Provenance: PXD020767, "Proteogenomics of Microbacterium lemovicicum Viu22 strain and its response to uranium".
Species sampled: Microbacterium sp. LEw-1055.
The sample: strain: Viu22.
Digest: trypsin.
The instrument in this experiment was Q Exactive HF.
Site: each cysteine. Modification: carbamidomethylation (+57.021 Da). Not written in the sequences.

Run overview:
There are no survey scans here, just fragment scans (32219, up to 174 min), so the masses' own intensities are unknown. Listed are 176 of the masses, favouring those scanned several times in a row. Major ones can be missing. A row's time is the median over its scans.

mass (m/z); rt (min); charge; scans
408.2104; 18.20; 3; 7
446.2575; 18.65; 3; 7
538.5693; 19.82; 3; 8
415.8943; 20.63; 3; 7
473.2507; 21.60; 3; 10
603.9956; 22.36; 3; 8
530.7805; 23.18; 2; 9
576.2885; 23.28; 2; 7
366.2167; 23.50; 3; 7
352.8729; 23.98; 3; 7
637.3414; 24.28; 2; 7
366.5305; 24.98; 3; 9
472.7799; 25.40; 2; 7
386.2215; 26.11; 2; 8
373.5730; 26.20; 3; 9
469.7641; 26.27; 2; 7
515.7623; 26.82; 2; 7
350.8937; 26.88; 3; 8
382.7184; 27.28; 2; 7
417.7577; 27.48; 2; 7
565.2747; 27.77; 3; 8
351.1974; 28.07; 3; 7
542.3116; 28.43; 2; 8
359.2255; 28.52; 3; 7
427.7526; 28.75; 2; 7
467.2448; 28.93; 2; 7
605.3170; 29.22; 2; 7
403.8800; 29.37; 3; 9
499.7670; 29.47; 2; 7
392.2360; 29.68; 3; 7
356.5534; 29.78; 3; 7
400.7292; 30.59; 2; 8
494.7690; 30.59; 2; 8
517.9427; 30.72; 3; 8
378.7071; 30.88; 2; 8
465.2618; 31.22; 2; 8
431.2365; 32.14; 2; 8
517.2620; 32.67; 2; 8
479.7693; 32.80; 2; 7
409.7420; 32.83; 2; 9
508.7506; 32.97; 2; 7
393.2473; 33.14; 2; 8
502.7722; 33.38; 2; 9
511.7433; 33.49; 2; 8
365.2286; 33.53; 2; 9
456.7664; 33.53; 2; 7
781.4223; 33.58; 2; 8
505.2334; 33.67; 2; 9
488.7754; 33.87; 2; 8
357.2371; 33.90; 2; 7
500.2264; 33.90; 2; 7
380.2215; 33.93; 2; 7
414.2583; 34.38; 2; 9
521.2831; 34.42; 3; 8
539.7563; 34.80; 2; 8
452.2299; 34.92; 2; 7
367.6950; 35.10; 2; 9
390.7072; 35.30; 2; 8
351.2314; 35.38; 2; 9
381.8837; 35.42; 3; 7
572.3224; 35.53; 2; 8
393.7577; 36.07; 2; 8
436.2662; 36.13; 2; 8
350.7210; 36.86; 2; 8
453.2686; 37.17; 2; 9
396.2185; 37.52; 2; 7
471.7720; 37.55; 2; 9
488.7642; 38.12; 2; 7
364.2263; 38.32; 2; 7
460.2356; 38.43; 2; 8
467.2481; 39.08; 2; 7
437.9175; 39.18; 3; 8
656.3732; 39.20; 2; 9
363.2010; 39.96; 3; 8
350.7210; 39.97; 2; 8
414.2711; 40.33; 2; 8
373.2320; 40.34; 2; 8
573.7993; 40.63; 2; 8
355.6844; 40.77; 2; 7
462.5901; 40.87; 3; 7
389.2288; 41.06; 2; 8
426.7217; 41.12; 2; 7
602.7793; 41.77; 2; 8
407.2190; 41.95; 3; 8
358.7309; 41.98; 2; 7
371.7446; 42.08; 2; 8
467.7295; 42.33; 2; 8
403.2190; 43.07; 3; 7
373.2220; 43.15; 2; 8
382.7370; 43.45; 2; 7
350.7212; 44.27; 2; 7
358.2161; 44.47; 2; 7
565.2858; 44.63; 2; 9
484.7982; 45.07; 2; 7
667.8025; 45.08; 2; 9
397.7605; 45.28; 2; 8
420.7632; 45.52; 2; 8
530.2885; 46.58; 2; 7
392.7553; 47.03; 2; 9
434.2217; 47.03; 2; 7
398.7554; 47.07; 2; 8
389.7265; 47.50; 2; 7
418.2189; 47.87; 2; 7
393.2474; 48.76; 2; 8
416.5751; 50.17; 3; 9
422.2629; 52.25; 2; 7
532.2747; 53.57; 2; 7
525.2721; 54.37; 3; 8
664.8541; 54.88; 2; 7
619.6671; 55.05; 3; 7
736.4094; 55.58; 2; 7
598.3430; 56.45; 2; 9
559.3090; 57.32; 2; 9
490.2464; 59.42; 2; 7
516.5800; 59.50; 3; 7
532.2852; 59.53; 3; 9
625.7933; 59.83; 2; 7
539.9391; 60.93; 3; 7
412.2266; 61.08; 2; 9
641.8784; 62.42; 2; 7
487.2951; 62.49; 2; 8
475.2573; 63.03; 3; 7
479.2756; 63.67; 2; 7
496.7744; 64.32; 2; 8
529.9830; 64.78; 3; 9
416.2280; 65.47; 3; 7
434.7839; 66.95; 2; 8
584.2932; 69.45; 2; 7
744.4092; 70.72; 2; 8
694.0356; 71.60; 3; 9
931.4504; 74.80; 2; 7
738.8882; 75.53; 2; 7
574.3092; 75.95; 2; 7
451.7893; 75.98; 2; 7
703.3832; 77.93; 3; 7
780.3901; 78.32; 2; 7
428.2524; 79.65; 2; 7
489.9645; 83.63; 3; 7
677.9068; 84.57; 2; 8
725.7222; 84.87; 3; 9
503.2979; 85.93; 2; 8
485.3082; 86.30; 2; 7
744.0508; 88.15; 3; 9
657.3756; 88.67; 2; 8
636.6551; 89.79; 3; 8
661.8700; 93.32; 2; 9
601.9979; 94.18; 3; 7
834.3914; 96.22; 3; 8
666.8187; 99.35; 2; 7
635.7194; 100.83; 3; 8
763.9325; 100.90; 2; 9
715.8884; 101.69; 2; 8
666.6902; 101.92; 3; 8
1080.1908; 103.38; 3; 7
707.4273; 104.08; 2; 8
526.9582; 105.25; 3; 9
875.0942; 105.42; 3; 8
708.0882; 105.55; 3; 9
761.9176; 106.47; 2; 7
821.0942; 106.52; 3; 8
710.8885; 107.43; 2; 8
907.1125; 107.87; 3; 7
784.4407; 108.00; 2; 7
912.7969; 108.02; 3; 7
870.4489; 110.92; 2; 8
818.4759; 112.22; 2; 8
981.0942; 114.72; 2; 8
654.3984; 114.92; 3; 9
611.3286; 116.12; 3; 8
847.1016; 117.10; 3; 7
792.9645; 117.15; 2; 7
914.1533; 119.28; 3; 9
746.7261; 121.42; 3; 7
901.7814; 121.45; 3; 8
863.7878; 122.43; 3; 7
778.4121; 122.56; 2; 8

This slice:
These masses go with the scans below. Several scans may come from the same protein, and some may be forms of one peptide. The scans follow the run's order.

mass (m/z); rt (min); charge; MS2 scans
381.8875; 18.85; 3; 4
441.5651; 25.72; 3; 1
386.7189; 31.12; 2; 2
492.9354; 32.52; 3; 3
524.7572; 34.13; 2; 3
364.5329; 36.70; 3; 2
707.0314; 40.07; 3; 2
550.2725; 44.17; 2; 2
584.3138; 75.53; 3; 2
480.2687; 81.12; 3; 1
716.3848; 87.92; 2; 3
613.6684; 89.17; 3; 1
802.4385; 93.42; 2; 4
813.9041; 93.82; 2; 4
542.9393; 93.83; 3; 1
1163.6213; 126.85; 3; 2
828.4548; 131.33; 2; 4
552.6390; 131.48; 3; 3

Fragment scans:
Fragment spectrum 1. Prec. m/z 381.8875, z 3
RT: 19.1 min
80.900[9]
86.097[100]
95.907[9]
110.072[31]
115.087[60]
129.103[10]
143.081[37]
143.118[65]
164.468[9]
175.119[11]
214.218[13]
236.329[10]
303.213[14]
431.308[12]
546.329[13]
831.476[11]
What each peak is: L/I immonium at 86.097, a2 at 115.087, y1-H2O at 129.103, b2 at 143.081, y2 at 303.213, y3 at 431.308, y4 at 546.329, y7 at 831.476
Interpretation: AAGLGDLDKRK (high)

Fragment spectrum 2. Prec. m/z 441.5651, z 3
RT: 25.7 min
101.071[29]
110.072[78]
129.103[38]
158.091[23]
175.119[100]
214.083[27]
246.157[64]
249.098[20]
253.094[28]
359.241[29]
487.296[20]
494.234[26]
What each peak is: Q immonium at 101.071, H immonium at 110.072, y1-NH3 at 158.091, y1 at 175.119, y2 at 246.157, internal-HD at 253.094, y3 at 359.241, y4 at 487.296, b4 at 494.234
Interpretation: IQHDVQDQLAR (high)

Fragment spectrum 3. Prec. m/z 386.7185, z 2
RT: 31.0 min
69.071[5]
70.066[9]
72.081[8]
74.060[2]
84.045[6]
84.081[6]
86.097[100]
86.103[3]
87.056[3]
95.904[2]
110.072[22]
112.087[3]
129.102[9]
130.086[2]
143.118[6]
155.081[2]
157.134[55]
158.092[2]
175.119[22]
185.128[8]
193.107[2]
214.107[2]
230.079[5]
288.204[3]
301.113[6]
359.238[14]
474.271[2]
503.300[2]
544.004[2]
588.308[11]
What each peak is: L/I immonium at 86.097, N immonium at 87.056, R-NH3 immonium at 112.087, a2 at 157.134, y1-NH3 at 158.092, y1 at 175.119, b2 at 185.128, internal-ND at 230.079, y2 at 288.204, internal-NDA at 301.113, y3 at 359.238, y4 at 474.271, y5 at 588.308
Interpretation: ALNDALR (high)

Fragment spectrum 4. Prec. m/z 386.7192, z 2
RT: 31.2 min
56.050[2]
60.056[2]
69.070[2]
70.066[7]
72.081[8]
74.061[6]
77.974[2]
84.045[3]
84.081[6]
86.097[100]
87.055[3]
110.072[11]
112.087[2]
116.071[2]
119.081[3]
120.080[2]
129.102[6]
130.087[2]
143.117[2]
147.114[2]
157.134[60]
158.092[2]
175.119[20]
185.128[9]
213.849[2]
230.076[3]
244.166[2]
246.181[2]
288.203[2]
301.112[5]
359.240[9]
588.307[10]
The same precursor as scan 3 and at about the same time. Recurring here: that scan's b2, y1, y2, y3 and y5.
What each peak is: L/I immonium at 86.097, N immonium at 87.055, R-NH3 immonium at 112.087, a2 at 157.134, y1-NH3 at 158.092, y1 at 175.119, b2 at 185.128, internal-ND at 230.076, y2 at 288.203, internal-NDA at 301.112, y3 at 359.240, y5 at 588.307
Interpretation: ALNDALR (fairly high)

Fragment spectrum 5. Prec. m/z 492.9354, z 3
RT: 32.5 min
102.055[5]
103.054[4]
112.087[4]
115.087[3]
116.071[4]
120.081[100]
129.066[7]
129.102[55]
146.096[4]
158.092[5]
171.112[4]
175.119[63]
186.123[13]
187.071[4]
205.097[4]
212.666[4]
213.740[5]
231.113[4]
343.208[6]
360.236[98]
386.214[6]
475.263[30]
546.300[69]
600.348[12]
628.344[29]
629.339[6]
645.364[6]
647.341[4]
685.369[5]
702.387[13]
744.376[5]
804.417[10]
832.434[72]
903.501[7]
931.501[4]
What each peak is: E immonium at 102.055, R-NH3 immonium at 112.087, F immonium at 120.081, b2 at 129.066, y1-NH3 at 158.092, internal-VA at 171.112, y1 at 175.119, internal-GK at 186.123, internal-AD at 187.071, internal-FG at 205.097, y3-NH3 at 343.208, y3 at 360.236, b4 at 386.214, y4 at 475.263, y5 at 546.300, a6 at 600.348, b6 at 628.344, y6 at 645.364, y7-NH3 at 685.369, y7 at 702.387, b8 at 832.434, a9 at 903.501, b9 at 931.501
Interpretation: AGTRLEFGVADGKR (high)

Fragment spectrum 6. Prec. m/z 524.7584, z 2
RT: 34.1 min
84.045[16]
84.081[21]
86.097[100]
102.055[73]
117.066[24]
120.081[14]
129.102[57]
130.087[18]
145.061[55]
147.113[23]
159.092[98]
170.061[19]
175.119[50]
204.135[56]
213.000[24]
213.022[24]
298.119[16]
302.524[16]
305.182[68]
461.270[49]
What each peak is: E-H2O immonium at 84.045, K-NH3 immonium at 84.081, E immonium at 102.055, a2 at 117.066, y1-H2O at 129.102, y1-NH3 at 130.087, b2 at 145.061, y1 at 147.113, W immonium at 159.092, y2 at 204.135, y3 at 305.182, y5 at 461.270
Interpretation: SGEWQGVTGK (high)

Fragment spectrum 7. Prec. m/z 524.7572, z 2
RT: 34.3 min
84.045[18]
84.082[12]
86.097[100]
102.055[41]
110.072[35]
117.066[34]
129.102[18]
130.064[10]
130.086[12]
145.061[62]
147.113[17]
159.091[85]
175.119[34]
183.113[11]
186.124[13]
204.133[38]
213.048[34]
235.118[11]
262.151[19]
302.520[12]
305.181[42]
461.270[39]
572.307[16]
Same precursor as scan 6 and at about the same time. Shared peaks include scan 6's b2, y1, y2, y3 and y5.
What each peak is: E-H2O immonium at 84.045, K-NH3 immonium at 84.082, E immonium at 102.055, a2 at 117.066, y1-H2O at 129.102, y1-NH3 at 130.086, b2 at 145.061, y1 at 147.113, W immonium at 159.091, y2-H2O at 186.124, y2 at 204.133, y3 at 305.181, y5 at 461.270, y6-NH3 at 572.307
Interpretation: SGEWQGVTGK (high)

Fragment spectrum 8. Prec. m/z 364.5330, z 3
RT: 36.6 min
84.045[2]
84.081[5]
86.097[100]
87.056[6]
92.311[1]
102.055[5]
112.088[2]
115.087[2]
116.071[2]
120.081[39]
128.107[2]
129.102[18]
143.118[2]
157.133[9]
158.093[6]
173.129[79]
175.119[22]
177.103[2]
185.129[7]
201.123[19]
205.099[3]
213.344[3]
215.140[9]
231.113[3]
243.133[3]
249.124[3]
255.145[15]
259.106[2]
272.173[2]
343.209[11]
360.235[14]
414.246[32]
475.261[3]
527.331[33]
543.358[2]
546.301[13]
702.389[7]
Against scan 5, the neutral mass is about 385.21 Da lighter. Recurring here: that scan's y1, y3, y4 and y7. Shifted by that mass: scan 5's b6 to 243.133 (b2 here).
What each peak is: E-H2O immonium at 84.045, K-NH3 immonium at 84.081, L/I immonium at 86.097, E immonium at 102.055, R-NH3 immonium at 112.088, F immonium at 120.081, y1-NH3 at 158.093, y1 at 175.119, internal-FG-CO at 177.103, internal-FG at 205.099, a2 at 215.140, b2 at 243.133, y3-NH3 at 343.209, y3 at 360.235, y4 at 475.261, y7 at 702.389
Interpretation: LEFGVADGKR (high)

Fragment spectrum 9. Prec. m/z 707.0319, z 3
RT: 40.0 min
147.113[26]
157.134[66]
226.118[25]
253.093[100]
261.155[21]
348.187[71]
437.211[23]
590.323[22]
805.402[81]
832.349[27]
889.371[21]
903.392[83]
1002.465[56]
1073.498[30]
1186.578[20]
What each peak is: y1 at 147.113, a2 at 157.134, internal-HD at 253.093, y2 at 261.155, y3 at 348.187, b4 at 437.211, y5 at 590.323, y7 at 805.402, b7 at 832.349, b8 at 903.392, b9 at 1002.465, b10 at 1073.498, b11 at 1186.578
Interpretation: AIHDHEEAVALKNTLESNK (high)

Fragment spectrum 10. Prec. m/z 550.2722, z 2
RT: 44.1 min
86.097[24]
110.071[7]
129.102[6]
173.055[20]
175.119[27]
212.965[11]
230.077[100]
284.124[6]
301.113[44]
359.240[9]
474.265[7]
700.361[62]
What each peak is: L/I immonium at 86.097, b2 at 173.055, y1 at 175.119, b3 at 230.077, b4 at 301.113, y3 at 359.240, y4 at 474.265, y6 at 700.361
Interpretation: DGGAVPEDALR (high)

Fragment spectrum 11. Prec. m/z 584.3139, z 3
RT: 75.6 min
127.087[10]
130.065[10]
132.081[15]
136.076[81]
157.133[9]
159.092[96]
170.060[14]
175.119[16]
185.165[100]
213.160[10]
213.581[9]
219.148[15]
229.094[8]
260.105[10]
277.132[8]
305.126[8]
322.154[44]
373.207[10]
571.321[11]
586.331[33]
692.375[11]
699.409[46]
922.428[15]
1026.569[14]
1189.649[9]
What each peak is: Y immonium at 136.076, W immonium at 159.092, a2 at 185.165, b2 at 213.160, internal-NN at 229.094, y3 at 373.207, y5 at 586.331, y6 at 699.409, y9 at 1026.569
Interpretation: LVWYYNNVLGRPEK (fairly high)

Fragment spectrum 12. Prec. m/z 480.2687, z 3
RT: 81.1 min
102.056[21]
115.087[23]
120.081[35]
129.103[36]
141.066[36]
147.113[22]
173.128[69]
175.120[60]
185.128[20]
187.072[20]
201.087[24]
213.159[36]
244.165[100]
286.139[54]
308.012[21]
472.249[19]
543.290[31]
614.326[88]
What each peak is: E immonium at 102.056, y1-H2O at 129.103, y1 at 147.113, internal-LA at 185.128, b2 at 187.072, internal-AE at 201.087, internal-VL at 213.159, y2 at 244.165, b3 at 286.139, y4 at 472.249, y5 at 543.290, y6 at 614.326
Interpretation: ADVLLAEIAANNPK (high)

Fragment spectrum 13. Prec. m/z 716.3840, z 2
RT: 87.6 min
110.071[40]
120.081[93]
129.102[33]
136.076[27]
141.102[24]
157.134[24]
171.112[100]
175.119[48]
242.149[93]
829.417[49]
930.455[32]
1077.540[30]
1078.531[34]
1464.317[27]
What each peak is: F immonium at 120.081, b2 at 171.112, y1 at 175.119, b3 at 242.149, y7 at 829.417, y8 at 930.455, y9 at 1077.540
Interpretation: IGAIFTPSFPPER (high)

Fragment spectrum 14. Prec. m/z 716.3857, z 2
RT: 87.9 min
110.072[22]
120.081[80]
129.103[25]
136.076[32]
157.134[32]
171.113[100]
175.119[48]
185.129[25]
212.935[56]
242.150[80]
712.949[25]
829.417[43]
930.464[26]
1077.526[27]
Same precursor as scan 13 and at about the same time. Recurring here: that scan's b2, b3, y1, y7, y8 and y9.
What each peak is: F immonium at 120.081, internal-AI-CO at 157.134, b2 at 171.113, y1 at 175.119, internal-AI at 185.129, b3 at 242.150, y7 at 829.417, y8 at 930.464, y9 at 1077.526
Interpretation: IGAIFTPSFPPER (high)

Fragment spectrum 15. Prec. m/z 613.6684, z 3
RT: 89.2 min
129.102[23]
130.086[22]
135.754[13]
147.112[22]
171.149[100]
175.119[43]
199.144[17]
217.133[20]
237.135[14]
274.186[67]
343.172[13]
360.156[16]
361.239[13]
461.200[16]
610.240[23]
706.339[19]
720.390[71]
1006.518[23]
What each peak is: y1-H2O at 129.102, y1-NH3 at 130.086, y1 at 147.112, a2 at 171.149, b2 at 199.144, internal-VH at 237.135, internal-PFD at 360.156, y3 at 361.239, internal-PFDT at 461.200, y6 at 720.390, b9 at 1006.518
Interpretation: VVVVHDELDIPFDTIK (fairly high)

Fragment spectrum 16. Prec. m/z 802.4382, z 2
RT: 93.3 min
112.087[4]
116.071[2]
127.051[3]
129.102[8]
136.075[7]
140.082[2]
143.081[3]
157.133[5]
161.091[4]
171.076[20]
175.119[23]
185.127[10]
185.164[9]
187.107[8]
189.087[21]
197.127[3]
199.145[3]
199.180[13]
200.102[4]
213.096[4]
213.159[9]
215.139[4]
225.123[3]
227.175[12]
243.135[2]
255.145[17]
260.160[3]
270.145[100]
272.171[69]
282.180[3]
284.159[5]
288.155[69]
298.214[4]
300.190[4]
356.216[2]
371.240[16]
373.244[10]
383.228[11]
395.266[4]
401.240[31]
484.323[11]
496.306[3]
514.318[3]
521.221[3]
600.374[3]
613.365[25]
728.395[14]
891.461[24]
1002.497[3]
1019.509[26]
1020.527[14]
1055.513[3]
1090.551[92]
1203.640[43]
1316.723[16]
What each peak is: R-NH3 immonium at 112.087, Y immonium at 136.075, internal-IA-CO at 157.133, a2 at 161.091, b2-H2O at 171.076, y1 at 175.119, internal-IA at 185.127, internal-VL-CO at 185.164, internal-SV at 187.107, b2 at 189.087, internal-VP at 197.127, internal-LI-CO at 199.180, internal-AQ at 200.102, internal-VL at 213.159, internal-EL-CO at 215.139, internal-EL-H2O at 225.123, internal-LI at 227.175, internal-EL at 243.135, y2-NH3 at 255.145, a3 at 260.160, b3-H2O at 270.145, y2 at 272.171, internal-SVL-H2O at 282.180, b3 at 288.155, internal-LIA at 298.214, internal-SVL at 300.190, y3 at 371.240, a4 at 373.244, b4-H2O at 383.228, b4 at 401.240, y4 at 484.323, b5 at 514.318, internal-YDEL at 521.221, y5 at 613.365, y6 at 728.395, y7 at 891.461, y8-NH3 at 1002.497, y8 at 1019.509, y9 at 1090.551, y10 at 1203.640, y11 at 1316.723
Interpretation: TSVLIAQYDELVPR (high)

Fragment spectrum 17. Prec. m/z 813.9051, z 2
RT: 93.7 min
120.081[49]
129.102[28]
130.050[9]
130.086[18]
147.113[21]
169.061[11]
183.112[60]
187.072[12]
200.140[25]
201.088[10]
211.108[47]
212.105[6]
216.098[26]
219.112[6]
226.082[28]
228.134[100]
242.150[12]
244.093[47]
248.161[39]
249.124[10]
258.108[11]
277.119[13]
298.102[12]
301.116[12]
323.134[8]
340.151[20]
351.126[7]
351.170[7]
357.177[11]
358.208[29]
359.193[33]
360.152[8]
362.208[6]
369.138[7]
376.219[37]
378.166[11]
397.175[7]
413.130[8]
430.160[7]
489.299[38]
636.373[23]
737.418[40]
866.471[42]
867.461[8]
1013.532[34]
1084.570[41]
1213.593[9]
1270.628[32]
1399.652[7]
What each peak is: F immonium at 120.081, y1-H2O at 129.102, y1-NH3 at 130.086, y1 at 147.113, internal-EG-H2O at 169.061, internal-EG at 187.072, a2 at 200.140, internal-EA at 201.088, b2-NH3 at 211.108, internal-NE-CO at 216.098, internal-AF at 219.112, internal-NE-H2O at 226.082, b2 at 228.134, internal-LQ at 242.150, internal-NE at 244.093, y2 at 248.161, internal-TF at 249.124, internal-GEA at 258.108, internal-FE at 277.119, internal-NEG at 301.116, b3-NH3 at 340.151, b3 at 357.177, y3-H2O at 358.208, y3-NH3 at 359.193, internal-TFL at 362.208, y3 at 376.219, internal-FET at 378.166, b4-NH3 at 397.175, internal-NEGE at 430.160, y4 at 489.299, y5 at 636.373, y6 at 737.418, y7 at 866.471, y8 at 1013.532, y9 at 1084.570, y10 at 1213.593, y11 at 1270.628
Interpretation: LNEGEAFETFLQTK (high)

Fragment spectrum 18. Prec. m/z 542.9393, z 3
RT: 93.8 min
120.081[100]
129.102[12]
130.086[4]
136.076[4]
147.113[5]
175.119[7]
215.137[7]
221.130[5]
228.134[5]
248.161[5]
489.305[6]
The same neutral mass as scan 17, at another charge and at about the same time. Recurring here: that scan's b2, y1, y2 and y4.
What each peak is: F immonium at 120.081, y1-H2O at 129.102, y1-NH3 at 130.086, y1 at 147.113, b2 at 228.134, y2 at 248.161, y4 at 489.305
Interpretation: LNEGEAFETFLQTK (fairly high)

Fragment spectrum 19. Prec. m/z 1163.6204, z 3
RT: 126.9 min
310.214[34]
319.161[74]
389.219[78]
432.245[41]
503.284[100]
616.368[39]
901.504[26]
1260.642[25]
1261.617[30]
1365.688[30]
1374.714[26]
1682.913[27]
What each peak is: internal-PLV at 310.214, y3 at 319.161, b3 at 389.219, y4 at 432.245, y5 at 503.284, y6 at 616.368, y9 at 901.504, y12 at 1260.642, b12 at 1365.688, y16 at 1682.913
Interpretation: LFQVYKGEDATLVEVNPLVLTEEGDIIALDGK (fairly high)

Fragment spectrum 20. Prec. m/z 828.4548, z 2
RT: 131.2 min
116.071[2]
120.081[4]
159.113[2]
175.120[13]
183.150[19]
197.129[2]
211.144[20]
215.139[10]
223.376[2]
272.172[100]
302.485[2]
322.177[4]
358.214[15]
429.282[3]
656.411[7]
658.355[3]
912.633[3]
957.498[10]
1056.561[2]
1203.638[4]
What each peak is: F immonium at 120.081, y1 at 175.120, internal-LP-CO at 183.150, internal-LP at 211.144, a2 at 215.139, y2 at 272.172, b3-H2O at 322.177, internal-PLF at 358.214, y6 at 658.355, y9 at 957.498, y10 at 1056.561, y11 at 1203.638
Interpretation: ELPLFVALDGITDPR (fairly high)

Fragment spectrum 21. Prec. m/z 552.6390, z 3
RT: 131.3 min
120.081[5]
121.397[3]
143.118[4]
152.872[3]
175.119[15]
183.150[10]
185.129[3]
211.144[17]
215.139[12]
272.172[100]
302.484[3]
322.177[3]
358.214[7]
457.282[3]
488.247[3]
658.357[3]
The same neutral mass as scan 20, at another charge and at about the same time. The peaks in common include scan 20's y1, y2 and y6.
What each peak is: F immonium at 120.081, y1 at 175.119, internal-LP-CO at 183.150, internal-AL at 185.129, internal-LP at 211.144, a2 at 215.139, y2 at 272.172, b3-H2O at 322.177, internal-PLF at 358.214, internal-PLFV at 457.282, y4 at 488.247, y6 at 658.357
Interpretation: ELPLFVALDGITDPR (fairly high)

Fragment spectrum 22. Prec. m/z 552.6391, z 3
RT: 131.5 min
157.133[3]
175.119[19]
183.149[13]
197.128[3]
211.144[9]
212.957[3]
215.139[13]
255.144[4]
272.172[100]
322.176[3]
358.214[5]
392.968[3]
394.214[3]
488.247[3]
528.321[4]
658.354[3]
The same precursor as scan 21 and at about the same time. The peaks in common include scan 21's y1, y2, y4 and y6.
What each peak is: y1 at 175.119, internal-LP-CO at 183.149, internal-LP at 211.144, a2 at 215.139, y2-NH3 at 255.144, y2 at 272.172, b3-H2O at 322.176, internal-PLF at 358.214, y4 at 488.247, internal-PLFVA at 528.321, y6 at 658.354
Interpretation: ELPLFVALDGITDPR (fairly high)

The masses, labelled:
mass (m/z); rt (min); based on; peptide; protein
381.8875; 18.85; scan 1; AAGLGDLDKRK; -
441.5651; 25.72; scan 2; IQHDVQDQLAR; -
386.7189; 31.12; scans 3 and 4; ALNDALR; -
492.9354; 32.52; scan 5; AGTRLEFGVADGKR; Cold-shock protein (A0A147ESF3)
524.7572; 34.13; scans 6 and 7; SGEWQGVTGK; -
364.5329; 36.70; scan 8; LEFGVADGKR; Cold-shock protein (A0A147ESF3)
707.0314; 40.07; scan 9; AIHDHEEAVALKNTLESNK; -
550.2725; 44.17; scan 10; DGGAVPEDALR; -
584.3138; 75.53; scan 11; LVWYYNNVLGRPEK; -
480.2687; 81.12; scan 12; ADVLLAEIAANNPK; -
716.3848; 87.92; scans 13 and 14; IGAIFTPSFPPER; -
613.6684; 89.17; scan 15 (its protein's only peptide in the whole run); VVVVHDELDIPFDTIK; pth (rests on one peptide)
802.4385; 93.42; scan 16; TSVLIAQYDELVPR; -
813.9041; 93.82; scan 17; LNEGEAFETFLQTK; -
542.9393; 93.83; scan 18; LNEGEAFETFLQTK; -
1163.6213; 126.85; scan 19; LFQVYKGEDATLVEVNPLVLTEEGDIIALDGK; -
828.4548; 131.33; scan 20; ELPLFVALDGITDPR; -
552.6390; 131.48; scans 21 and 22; ELPLFVALDGITDPR; -

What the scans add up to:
- Scans 5 and 8: 2 peptides of Cold-shock protein (NS220_17430, A0A147ESF3, Microbacterium testaceum). These scans cover residues 42-55 of its 127 residues.